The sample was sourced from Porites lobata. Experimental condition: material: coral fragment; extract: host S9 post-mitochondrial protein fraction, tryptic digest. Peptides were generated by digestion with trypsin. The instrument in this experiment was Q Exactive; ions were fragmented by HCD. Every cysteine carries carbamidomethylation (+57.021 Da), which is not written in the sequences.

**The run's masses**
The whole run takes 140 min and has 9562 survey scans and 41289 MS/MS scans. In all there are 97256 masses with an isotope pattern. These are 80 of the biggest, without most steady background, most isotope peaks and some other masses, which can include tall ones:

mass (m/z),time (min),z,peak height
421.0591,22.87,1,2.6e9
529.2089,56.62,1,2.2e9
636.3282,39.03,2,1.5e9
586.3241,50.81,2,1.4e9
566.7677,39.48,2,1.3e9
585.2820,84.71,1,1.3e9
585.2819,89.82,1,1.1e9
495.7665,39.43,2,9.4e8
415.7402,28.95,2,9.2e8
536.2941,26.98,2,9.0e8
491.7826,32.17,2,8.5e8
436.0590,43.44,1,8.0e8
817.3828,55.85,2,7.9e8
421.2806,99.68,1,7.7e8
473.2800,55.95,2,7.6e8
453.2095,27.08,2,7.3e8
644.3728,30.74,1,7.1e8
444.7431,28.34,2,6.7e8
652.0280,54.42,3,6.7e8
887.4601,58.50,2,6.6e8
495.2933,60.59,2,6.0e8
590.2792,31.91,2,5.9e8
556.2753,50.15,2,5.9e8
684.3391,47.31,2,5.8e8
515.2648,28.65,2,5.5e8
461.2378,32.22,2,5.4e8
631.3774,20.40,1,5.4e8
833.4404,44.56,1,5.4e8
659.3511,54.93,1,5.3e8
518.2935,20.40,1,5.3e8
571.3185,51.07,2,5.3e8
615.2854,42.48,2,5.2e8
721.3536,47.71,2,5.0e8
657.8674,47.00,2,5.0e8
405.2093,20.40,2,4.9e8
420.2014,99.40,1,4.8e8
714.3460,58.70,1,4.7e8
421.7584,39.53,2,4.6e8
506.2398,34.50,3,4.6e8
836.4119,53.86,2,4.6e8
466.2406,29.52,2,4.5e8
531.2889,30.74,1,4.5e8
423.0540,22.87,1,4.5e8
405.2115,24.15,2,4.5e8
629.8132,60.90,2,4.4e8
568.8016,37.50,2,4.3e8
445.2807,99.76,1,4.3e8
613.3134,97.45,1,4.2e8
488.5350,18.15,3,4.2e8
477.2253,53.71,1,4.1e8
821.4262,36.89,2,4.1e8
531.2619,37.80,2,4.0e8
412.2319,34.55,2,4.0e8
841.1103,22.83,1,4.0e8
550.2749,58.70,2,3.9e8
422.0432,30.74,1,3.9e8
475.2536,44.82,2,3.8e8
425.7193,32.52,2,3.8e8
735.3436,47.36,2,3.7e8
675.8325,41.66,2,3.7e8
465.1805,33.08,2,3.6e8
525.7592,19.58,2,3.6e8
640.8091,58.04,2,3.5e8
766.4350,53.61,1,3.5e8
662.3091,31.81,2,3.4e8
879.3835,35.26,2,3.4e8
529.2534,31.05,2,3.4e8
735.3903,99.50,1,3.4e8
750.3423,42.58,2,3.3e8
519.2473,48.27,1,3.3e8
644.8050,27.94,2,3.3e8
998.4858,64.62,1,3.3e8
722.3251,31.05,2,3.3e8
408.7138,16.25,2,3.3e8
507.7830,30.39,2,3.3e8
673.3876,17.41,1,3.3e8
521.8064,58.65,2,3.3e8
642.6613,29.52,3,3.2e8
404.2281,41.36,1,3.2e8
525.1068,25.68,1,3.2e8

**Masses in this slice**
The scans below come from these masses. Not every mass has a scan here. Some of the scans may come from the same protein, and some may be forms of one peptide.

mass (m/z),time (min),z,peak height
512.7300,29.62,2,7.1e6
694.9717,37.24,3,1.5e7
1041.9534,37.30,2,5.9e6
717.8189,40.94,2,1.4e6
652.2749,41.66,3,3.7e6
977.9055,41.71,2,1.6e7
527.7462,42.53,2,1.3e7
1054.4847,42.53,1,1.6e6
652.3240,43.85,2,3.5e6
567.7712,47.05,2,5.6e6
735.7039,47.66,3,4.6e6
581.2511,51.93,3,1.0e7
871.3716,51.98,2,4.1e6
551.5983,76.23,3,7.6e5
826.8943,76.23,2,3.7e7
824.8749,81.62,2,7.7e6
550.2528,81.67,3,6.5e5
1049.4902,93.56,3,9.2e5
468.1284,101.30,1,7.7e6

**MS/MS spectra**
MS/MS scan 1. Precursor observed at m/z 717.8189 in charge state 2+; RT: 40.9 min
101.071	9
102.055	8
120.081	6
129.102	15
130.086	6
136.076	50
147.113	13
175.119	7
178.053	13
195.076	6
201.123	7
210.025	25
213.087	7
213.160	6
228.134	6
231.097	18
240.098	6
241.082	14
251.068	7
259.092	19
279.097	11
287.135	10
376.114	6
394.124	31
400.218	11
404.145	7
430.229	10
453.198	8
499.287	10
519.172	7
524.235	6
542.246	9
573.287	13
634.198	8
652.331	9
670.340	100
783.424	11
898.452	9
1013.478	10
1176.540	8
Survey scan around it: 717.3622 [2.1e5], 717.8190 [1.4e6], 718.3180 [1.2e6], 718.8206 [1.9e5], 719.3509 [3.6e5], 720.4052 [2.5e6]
Annotation: 102.055 a1+, 129.102 y1-H2O+, 130.086 y1-NH3+, 136.076 immonium Y, 147.113 y1+, 201.123 y2-NH3+, 231.097 a2+, 241.082 b2-H2O+, 259.092 b2+, 279.097 internal-YD, 394.124 internal-YDD, 404.145 b3-H2O+, 453.198 internal-PPEE, 519.172 b4-H2O+, 524.235 internal-PPEEA, 573.287 y5+, 634.198 b5-H2O+, 652.331 y6-H2O+, 670.340 y6+, 783.424 y7+, 898.452 y8+, 1013.478 y9+, 1176.540 y10+
Possible identities:
  EEYDDLPPEEAK (99%)
Source protein: EF-hand domain-containing protein (PLOB_00001009, A0ABN8N442)

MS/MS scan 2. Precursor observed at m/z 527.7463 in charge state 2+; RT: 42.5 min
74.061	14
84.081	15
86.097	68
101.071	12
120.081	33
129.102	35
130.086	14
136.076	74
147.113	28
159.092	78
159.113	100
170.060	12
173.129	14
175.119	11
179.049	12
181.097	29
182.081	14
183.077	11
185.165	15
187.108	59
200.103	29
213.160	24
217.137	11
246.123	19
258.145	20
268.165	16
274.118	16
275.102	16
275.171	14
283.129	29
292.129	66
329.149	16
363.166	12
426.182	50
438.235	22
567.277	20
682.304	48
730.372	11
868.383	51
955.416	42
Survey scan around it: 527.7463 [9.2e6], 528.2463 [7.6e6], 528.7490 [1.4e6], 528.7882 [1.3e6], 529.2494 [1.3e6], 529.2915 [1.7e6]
Annotation: 84.081 immonium K-NH3, 101.071 immonium Q, 129.102 y1-H2O+, 130.086 y1-NH3+, 136.076 immonium Y, 147.113 y1+, 159.092 immonium W, 159.113 a2+, 187.108 b2+, 246.123 internal-SW-CO, 258.145 y2-NH3+, 274.118 internal-SW, 275.171 y2+, 292.129 internal-YQ, 426.182 y6-NH3++, 438.235 y3+, 567.277 y4+, 682.304 y5+, 868.383 y6+, 955.416 y7+
Possible identities:
  VSWDEYQK (99%)
Source protein: EF-hand domain-containing protein (PLOB_00001009, A0ABN8N442)

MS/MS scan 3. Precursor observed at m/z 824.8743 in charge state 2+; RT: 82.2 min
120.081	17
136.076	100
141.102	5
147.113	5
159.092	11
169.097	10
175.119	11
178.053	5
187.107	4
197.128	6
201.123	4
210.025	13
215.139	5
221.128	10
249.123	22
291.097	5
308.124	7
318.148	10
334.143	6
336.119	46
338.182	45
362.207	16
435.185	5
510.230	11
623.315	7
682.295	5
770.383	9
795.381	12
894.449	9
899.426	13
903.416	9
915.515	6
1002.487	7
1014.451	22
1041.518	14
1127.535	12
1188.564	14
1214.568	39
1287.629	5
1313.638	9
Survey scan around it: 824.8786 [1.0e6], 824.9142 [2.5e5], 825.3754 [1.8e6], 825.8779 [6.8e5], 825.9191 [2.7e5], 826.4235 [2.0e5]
Annotation: 120.081 immonium F, 136.076 immonium Y, 169.097 internal-VS-H2O, 175.119 y1+, 187.107 internal-VS, 201.123 internal-SL, 308.124 a3+, 336.119 b3+, 338.182 y2+, 435.185 b4+, 510.230 y4+, 623.315 y5+, 770.383 y6+, 899.426 y7+, 1014.451 y8+, 1127.535 y9+, 1214.568 y10+, 1313.638 y11+
Possible identities:
  DGYVSLDEFLGDYR (90%)
Source protein: EF-hand domain-containing protein (PLOB_00001009, A0ABN8N442)

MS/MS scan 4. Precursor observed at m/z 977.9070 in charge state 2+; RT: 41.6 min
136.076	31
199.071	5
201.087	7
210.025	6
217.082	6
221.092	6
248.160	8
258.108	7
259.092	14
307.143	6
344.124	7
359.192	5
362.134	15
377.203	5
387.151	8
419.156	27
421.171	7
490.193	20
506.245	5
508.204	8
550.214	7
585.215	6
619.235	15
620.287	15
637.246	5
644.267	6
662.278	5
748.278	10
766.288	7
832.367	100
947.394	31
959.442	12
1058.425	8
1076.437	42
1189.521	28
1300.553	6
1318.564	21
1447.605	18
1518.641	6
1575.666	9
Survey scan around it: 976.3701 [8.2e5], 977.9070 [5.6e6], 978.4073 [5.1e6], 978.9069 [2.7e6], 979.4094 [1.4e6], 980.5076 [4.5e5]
Annotation: 136.076 immonium Y, 199.071 b2-H2O+, 201.087 internal-AE, 217.082 b2+, 221.092 internal-YG, 248.160 y2+, 258.108 internal-GAE, 259.092 internal-EE, 359.192 y3-H2O+, 362.134 b3-H2O+, 377.203 y3+, 387.151 internal-GAEE, 419.156 b4-H2O+, 421.171 internal-YGAE, 490.193 b5-H2O+, 506.245 y4+, 508.204 b5+, 585.215 internal-PDNEE, 619.235 b6-H2O+, 620.287 y5+, 637.246 b6+, 748.278 b7-H2O+, 766.288 b7+, 832.367 y7+, 947.394 y8+, 1058.425 y9-H2O+, 1076.437 y9+, 1189.521 y10+, 1300.553 y11-H2O+, 1318.564 y11+, 1447.605 y12+, 1518.641 y13+, 1575.666 y14+
Possible identities:
  ESYGAEEIEDPDNEETK (99%)
Source protein: EF-hand domain-containing protein (PLOB_00001009, A0ABN8N442)

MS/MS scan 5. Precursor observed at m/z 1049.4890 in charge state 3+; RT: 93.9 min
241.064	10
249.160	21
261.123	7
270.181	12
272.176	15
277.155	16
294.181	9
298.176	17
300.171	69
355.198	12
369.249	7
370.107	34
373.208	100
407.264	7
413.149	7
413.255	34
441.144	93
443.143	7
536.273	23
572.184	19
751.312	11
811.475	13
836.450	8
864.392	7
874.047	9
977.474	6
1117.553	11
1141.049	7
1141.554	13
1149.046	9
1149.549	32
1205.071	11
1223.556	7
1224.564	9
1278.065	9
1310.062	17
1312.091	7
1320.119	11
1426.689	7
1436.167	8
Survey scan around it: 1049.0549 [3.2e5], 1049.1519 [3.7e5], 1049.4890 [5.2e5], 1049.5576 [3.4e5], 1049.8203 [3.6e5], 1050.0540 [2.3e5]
Annotation: 272.176 a2+, 300.171 b2+, 373.208 internal-ITSA, 413.255 b3+, 751.312 y7+, 864.392 y8+, 977.474 y9+, 1141.049 b19++, 1141.554 b19++ M+1, 1278.065 y23-CH4SO++, 1310.062 y23++
Possible identities:
  LWILPETDQMM(+15.99)AQEEAQHLITSADDDK as its M+2 isotope (25%)
  LWILPETDQM(+15.99)MAQEEAQHLITSADDDK as its M+2 isotope (25%)
  LWILP(+15.99)ETDQMMAQEEAQHLITSADDDK as its M+2 isotope (5%)
  other (45%)
Source protein: EF-hand domain-containing protein (PLOB_00001009, A0ABN8N442), if the peptide is right

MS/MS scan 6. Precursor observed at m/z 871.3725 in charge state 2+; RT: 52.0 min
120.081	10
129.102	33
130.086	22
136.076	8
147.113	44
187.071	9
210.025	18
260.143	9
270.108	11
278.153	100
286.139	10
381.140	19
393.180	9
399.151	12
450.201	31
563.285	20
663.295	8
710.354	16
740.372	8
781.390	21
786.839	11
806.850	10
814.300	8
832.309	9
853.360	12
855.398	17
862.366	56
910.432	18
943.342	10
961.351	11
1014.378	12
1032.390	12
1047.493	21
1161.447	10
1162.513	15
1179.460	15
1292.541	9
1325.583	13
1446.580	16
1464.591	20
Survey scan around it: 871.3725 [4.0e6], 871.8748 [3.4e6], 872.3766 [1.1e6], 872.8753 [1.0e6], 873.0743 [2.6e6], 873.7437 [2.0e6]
Annotation: 120.081 immonium F, 129.102 y1-H2O+, 130.086 y1-NH3+, 136.076 immonium Y, 147.113 y1+, 187.071 b2+, 260.143 y2-H2O+, 270.108 b3-H2O+, 278.153 y2+, 286.139 internal-LGD, 393.180 y3+, 399.151 b4-H2O+, 450.201 y4+, 563.285 y5+, 663.295 y11++, 710.354 y6+, 781.390 y7+, 806.850 y14++, 814.300 b7-H2O+, 832.309 b7+, 862.366 precursor-H2O++, 910.432 y8+, 943.342 b8-H2O+, 961.351 b8+, 1014.378 b9-H2O+, 1032.390 b9+, 1047.493 y9+, 1161.447 b10-H2O+, 1162.513 y10+, 1179.460 b10+, 1292.541 b11+, 1325.583 y11+, 1446.580 b13-H2O+, 1464.591 b13+
Possible identities:
  EGTEYDHEAFLGDMK (99%)
Source protein: EF-hand domain-containing protein (PLOB_00001009, A0ABN8N442)

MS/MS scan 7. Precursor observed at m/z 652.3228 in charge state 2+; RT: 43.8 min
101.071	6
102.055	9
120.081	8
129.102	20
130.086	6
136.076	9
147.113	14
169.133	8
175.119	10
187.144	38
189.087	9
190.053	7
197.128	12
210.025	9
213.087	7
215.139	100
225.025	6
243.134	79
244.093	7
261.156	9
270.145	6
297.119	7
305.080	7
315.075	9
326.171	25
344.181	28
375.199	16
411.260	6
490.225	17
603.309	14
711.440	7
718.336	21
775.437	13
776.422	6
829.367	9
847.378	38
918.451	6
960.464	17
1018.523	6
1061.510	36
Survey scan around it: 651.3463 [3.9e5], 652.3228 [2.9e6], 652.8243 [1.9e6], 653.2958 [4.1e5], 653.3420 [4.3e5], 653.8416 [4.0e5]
Annotation: 102.055 immonium E, 129.102 y1-H2O+, 130.086 y1-NH3+, 147.113 y1+, 215.139 a2+, 243.134 b2+, 261.156 y2+, 326.171 b3-H2O+, 344.181 b3+, 375.199 y3+, 490.225 y4+, 603.309 y5+, 718.336 y6+, 829.367 y7-H2O+, 847.378 y7+, 960.464 y8+, 1061.510 y9+
Possible identities:
  IETIEDIDNNK (99%)
Source protein: EF-hand domain-containing protein (PLOB_00001009, A0ABN8N442)

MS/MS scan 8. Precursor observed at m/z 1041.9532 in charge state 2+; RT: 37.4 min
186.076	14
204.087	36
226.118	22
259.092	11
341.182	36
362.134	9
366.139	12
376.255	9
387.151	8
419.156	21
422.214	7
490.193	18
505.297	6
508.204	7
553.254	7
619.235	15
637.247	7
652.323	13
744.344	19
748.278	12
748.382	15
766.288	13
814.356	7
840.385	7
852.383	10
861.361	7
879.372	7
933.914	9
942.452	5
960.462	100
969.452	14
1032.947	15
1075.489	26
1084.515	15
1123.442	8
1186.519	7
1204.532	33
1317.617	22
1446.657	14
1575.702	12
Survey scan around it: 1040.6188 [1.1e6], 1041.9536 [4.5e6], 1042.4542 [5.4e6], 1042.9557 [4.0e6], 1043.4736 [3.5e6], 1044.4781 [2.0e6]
Against scan 4, this peptide measures about 128.09 Da heavier. Shared peaks include that scan's b5+, b6+ and b7+. Moved by the same mass: that scan's y2+ to 376.255 (y3+ here), y3+ to 505.297 (y4+ here), y5+ to 748.382 (y6+ here), y7+ to 960.462 (y8+ here), y8+ to 1075.489 (y9+ here).
Annotation: 259.092 internal-EE, 362.134 b3-H2O+, 376.255 y3+, 387.151 internal-GAEE, 419.156 b4-H2O+, 490.193 b5-H2O+, 505.297 y4+, 508.204 b5+, 619.235 b6-H2O+, 637.247 b6+, 748.278 b7-H2O+, 748.382 y6+, 766.288 b7+, 852.383 y15++, 861.361 b8-H2O+, 879.372 b8+, 933.914 y16++, 942.452 y8-H2O+, 960.462 y8+, 1032.947 precursor-H2O++, 1075.489 y9+, 1123.442 b10+, 1186.519 y10-H2O+, 1204.532 y10+, 1317.617 y11+, 1446.657 y12+, 1575.702 y13+
Possible identities:
  ESYGAEEIEDPDNEETKK (99%)
Source protein: EF-hand domain-containing protein (PLOB_00001009, A0ABN8N442)

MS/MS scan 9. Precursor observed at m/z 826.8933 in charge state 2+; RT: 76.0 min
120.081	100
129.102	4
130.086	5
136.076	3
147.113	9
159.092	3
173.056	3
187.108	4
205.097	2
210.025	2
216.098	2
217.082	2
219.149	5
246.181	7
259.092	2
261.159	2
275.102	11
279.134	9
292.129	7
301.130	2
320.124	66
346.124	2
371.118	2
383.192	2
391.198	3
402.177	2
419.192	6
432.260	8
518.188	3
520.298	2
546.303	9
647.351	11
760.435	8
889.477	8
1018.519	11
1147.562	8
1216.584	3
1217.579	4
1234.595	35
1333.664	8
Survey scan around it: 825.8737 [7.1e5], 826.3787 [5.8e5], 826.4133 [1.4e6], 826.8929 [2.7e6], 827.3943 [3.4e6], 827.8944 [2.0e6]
Annotation: 120.081 immonium F, 129.102 y1-H2O+, 130.086 y1-NH3+, 147.113 y1+, 159.092 immonium W, 173.056 b2+, 187.108 internal-VS, 205.097 internal-GF, 216.098 internal-TN, 217.082 internal-SE, 246.181 y2+, 259.092 internal-EE, 292.129 a3+, 301.130 internal-NW, 320.124 b3+, 346.124 internal-SEE, 391.198 a4+, 402.177 internal-TNW, 419.192 b4+, 432.260 y3+, 546.303 y4+, 647.351 y5+, 760.435 y6+, 889.477 y7+, 1018.519 y8+, 1147.562 y9+, 1216.584 y10-H2O+, 1217.579 y10-NH3+, 1234.595 y10+, 1333.664 y11+
Possible identities:
  DGFVSEEELTNWVK (99%)
Source protein: EF-hand domain-containing protein (PLOB_00001009, A0ABN8N442)

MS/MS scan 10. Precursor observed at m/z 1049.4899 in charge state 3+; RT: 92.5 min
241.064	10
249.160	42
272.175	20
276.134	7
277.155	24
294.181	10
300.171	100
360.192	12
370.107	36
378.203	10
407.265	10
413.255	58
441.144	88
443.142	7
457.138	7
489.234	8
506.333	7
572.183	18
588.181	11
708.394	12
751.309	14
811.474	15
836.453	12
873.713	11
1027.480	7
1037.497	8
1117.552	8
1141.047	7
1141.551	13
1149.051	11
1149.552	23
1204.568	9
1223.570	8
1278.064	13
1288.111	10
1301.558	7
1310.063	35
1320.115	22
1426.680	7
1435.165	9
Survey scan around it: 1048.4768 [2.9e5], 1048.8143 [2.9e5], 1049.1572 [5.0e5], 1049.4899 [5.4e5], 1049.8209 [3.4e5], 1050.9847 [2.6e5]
Annotation: 249.160 a2+, 277.155 b2+, 294.181 y2+, 360.192 b3-H2O+, 378.203 b3+, 407.265 y3+, 489.234 b4-H2O+, 506.333 y4+, 708.394 y6+, 836.453 y7+, 1288.111 y23-CH4SO++, 1320.115 y23++, 1426.680 y12+, 1435.165 y25++
Possible identities:
  LYTEPSSTLHQEFADSEM(+15.99)NLQSDVLFK as its M+1 isotope (90%)
Source protein: Beta/gamma crystallin 'Greek key' domain-containing protein (PLOB_00038349, A0ABN8P776)

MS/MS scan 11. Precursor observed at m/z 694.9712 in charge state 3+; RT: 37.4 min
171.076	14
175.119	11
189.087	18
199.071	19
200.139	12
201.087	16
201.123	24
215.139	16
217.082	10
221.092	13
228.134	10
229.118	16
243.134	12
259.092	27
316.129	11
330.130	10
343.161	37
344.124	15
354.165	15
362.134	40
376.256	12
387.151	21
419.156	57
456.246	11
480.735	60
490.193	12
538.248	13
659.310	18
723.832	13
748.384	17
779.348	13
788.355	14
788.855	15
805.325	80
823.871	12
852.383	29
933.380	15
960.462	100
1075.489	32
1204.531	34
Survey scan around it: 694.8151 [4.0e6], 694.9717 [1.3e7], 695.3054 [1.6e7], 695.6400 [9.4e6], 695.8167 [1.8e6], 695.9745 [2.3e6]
The same neutral mass as scan 8, in a different charge state and at about the same time. Recurring here: scan 8's y3+, y6+, y8+, y9+, y10+ and y15++.
Annotation: 189.087 a2+, 199.071 b2-H2O+, 201.087 internal-AE, 215.139 internal-EI-CO, 217.082 b2+, 221.092 internal-YG, 243.134 internal-EI, 259.092 internal-EE, 330.130 internal-AEE, 362.134 b3-H2O+, 376.256 y3+, 387.151 internal-GAEE, 419.156 b4-H2O+, 480.735 y8++, 490.193 b5-H2O+, 538.248 y9++, 659.310 y11++, 723.832 y12++, 748.384 y6+, 779.348 y13-H2O++, 788.355 y13++, 788.855 y13++ M+1, 823.871 y14++, 852.383 y15++, 960.462 y8+, 1075.489 y9+, 1204.531 y10+
Possible identities:
  ESYGAEEIEDPDNEETKK (99%)
Source protein: EF-hand domain-containing protein (PLOB_00001009, A0ABN8N442)

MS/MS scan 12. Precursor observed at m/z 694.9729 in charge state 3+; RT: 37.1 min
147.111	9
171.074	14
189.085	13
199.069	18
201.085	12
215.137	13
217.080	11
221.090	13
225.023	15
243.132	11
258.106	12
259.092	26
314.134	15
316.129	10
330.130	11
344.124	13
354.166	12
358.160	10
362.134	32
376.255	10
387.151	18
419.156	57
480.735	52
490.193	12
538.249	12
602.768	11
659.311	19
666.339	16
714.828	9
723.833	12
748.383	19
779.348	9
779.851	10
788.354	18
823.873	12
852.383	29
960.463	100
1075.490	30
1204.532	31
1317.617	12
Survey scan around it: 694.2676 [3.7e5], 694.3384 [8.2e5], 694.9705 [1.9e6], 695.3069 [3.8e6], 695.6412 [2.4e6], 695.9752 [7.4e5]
Same neutral mass as scan 8, in a different charge state and at about the same time. Recurring here: scan 8's y3+, y6+, y8+, y9+, y10+, y11+ and y15++.
Annotation: 147.111 y1+, 189.085 a2+, 199.069 b2-H2O+, 201.085 internal-AE, 215.137 internal-EI-CO, 217.080 b2+, 221.090 internal-YG, 243.132 internal-EI, 258.106 internal-GAE, 259.092 internal-EE, 330.130 internal-AEE, 358.160 internal-IED, 362.134 b3-H2O+, 376.255 y3+, 387.151 internal-GAEE, 419.156 b4-H2O+, 480.735 y8++, 490.193 b5-H2O+, 538.249 y9++, 602.768 y10++, 659.311 y11++, 714.828 y12-H2O++, 723.833 y12++, 748.383 y6+, 779.348 y13-H2O++, 779.851 y13-H2O++ M+1, 788.354 y13++, 823.873 y14++, 852.383 y15++, 960.463 y8+, 1075.490 y9+, 1204.532 y10+, 1317.617 y11+
Possible identities:
  ESYGAEEIEDPDNEETKK (99%)
Source protein: EF-hand domain-containing protein (PLOB_00001009, A0ABN8N442)

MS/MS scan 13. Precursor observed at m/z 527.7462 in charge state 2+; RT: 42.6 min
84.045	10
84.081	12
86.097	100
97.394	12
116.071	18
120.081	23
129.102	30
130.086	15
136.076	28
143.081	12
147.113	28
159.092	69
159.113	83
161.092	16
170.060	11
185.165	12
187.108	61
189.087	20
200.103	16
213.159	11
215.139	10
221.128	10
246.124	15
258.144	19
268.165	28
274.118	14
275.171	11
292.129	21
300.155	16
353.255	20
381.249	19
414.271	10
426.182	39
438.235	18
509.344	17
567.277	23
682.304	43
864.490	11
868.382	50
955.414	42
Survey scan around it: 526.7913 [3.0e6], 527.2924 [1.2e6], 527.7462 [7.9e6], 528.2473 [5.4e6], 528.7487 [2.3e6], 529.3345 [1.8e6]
Same precursor as scan 2 and at about the same time. Recurring here: that scan's b2+, y1+, y2+, y3+, y4+, y5+, y6+ and y7+.
Annotation: 84.045 immonium E-H2O, 84.081 immonium K-NH3, 129.102 y1-H2O+, 130.086 y1-NH3+, 136.076 immonium Y, 147.113 y1+, 159.092 immonium W, 159.113 a2+, 187.108 b2+, 246.124 internal-SW-CO, 258.144 y2-NH3+, 274.118 internal-SW, 275.171 y2+, 292.129 internal-YQ, 426.182 y6-NH3++, 438.235 y3+, 567.277 y4+, 682.304 y5+, 868.382 y6+, 955.414 y7+
Possible identities:
  VSWDEYQK (99%)
Source protein: EF-hand domain-containing protein (PLOB_00001009, A0ABN8N442)

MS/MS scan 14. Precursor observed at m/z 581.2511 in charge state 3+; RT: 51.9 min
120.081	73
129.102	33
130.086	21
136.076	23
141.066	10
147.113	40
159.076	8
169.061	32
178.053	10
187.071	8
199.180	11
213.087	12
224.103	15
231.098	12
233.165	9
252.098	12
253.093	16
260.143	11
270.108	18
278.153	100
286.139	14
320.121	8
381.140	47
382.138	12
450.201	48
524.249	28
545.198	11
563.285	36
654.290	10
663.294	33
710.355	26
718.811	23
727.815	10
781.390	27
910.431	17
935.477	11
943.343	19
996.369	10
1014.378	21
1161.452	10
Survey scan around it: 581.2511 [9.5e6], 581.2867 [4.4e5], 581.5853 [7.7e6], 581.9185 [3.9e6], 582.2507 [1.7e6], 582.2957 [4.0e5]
The same neutral mass as scan 6, in a different charge state and at about the same time. Recurring here: that scan's y1+, y2+, y4+, y5+, y6+, y7+, y8+ and y11++.
Annotation: 120.081 immonium F, 129.102 y1-H2O+, 130.086 y1-NH3+, 136.076 immonium Y, 147.113 y1+, 159.076 a2+, 169.061 b2-H2O+, 187.071 b2+, 213.087 internal-TE-H2O, 231.098 internal-TE, 253.093 internal-DH, 260.143 y2-H2O+, 270.108 b3-H2O+, 278.153 y2+, 286.139 internal-LGD, 382.138 internal-DHE, 450.201 y4+, 524.249 y9++, 545.198 internal-EYDH, 563.285 y5+, 654.290 y11-H2O++, 663.294 y11++, 710.355 y6+, 718.811 y12-H2O++, 727.815 y12++, 781.390 y7+, 910.431 y8+, 943.343 b8-H2O+, 1014.378 b9-H2O+, 1161.452 b10-H2O+
Possible identities:
  EGTEYDHEAFLGDMK (99%)
Source protein: EF-hand domain-containing protein (PLOB_00001009, A0ABN8N442)

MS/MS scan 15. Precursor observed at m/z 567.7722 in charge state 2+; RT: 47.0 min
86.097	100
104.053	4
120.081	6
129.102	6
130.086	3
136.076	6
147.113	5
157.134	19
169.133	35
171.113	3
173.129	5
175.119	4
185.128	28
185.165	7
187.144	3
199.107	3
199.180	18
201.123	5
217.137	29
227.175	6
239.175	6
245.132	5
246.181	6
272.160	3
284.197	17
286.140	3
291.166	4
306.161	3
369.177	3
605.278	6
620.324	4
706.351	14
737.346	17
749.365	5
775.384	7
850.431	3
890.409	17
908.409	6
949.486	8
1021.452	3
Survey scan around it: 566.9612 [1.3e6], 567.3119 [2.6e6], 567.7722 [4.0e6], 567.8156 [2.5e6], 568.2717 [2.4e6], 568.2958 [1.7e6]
Annotation: 86.097 immonium L/I, 104.053 immonium M, 129.102 y1-H2O+, 130.086 y1-NH3+, 147.113 y1+, 171.113 internal-GI, 217.137 a2+, 245.132 b2+, 246.181 y2+, 286.140 internal-DGI, 605.278 y5+, 775.384 y7+, 890.409 y8+, 1021.452 y9+
Possible identities:
  LMDGIEDDVK (99%)
Source protein: EF-hand domain-containing protein (PLOB_00001009, A0ABN8N442)

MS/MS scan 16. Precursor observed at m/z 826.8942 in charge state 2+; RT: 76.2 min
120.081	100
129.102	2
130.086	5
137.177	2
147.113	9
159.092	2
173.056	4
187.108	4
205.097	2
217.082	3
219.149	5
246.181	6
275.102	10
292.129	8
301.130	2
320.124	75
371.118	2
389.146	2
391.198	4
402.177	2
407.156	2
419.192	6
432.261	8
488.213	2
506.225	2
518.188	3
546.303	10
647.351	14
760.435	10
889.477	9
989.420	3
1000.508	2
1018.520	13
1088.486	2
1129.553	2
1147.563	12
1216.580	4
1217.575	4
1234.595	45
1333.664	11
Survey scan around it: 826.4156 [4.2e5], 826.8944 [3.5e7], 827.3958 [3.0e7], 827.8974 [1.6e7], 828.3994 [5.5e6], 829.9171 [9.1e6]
The same precursor as scan 9 and at about the same time. The peaks in common include scan 9's y4+, y5+, y6+, y7+, y8+, y9+, y10+ and y11+.
Annotation: 120.081 immonium F, 129.102 y1-H2O+, 130.086 y1-NH3+, 147.113 y1+, 159.092 immonium W, 173.056 b2+, 187.108 internal-VS, 205.097 internal-GF, 217.082 internal-SE, 246.181 y2+, 292.129 a3+, 301.130 internal-NW, 320.124 b3+, 391.198 a4+, 402.177 internal-TNW, 419.192 b4+, 432.261 y3+, 488.213 b5-H2O+, 506.225 b5+, 546.303 y4+, 647.351 y5+, 760.435 y6+, 889.477 y7+, 1000.508 y8-H2O+, 1018.520 y8+, 1129.553 y9-H2O+, 1147.563 y9+, 1216.580 y10-H2O+, 1217.575 y10-NH3+, 1234.595 y10+, 1333.664 y11+
Possible identities:
  DGFVSEEELTNWVK (99%)
Source protein: EF-hand domain-containing protein (PLOB_00001009, A0ABN8N442)

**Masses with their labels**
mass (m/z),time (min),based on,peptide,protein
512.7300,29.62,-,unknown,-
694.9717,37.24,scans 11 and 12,ESYGAEEIEDPDNEETKK,EF-hand domain-containing protein (A0ABN8N442)
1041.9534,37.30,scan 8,ESYGAEEIEDPDNEETKK,EF-hand domain-containing protein (A0ABN8N442)
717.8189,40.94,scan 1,EEYDDLPPEEAK,EF-hand domain-containing protein (A0ABN8N442)
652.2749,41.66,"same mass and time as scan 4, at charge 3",ESYGAEEIEDPDNEETK,EF-hand domain-containing protein (A0ABN8N442)
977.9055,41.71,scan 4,ESYGAEEIEDPDNEETK,EF-hand domain-containing protein (A0ABN8N442)
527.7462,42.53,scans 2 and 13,VSWDEYQK,EF-hand domain-containing protein (A0ABN8N442)
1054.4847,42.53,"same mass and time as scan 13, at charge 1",VSWDEYQK,EF-hand domain-containing protein (A0ABN8N442)
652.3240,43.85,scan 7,IETIEDIDNNK,EF-hand domain-containing protein (A0ABN8N442)
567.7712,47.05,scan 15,LMDGIEDDVK,EF-hand domain-containing protein (A0ABN8N442)
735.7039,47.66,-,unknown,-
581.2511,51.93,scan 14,EGTEYDHEAFLGDMK,EF-hand domain-containing protein (A0ABN8N442)
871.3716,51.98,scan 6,EGTEYDHEAFLGDMK,EF-hand domain-containing protein (A0ABN8N442)
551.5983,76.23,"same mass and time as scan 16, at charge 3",DGFVSEEELTNWVK,EF-hand domain-containing protein (A0ABN8N442)
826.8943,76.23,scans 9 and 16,DGFVSEEELTNWVK,EF-hand domain-containing protein (A0ABN8N442)
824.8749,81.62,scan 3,DGYVSLDEFLGDYR,EF-hand domain-containing protein (A0ABN8N442)
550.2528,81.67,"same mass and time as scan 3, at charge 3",DGYVSLDEFLGDYR,EF-hand domain-containing protein (A0ABN8N442)
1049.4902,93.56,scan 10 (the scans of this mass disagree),LYTEPSSTLHQEFADSEM(+15.99)NLQSDVLFK as its M+1 isotope,Beta/gamma crystallin 'Greek key' domain-containing protein (A0ABN8P776)
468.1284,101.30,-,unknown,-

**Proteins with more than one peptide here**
- Scans 1, 2, 3, 4, 6, 7, 8, 9, 11, 12, 13, 14, 15 and 16: 9 peptides of EF-hand domain-containing protein (PLOB_00001009, A0ABN8N442). These scans cover residues 39-65, 80-93, 100-109, 119-144 and 187-211 of its 310 residues. Scan 5 may belong here too.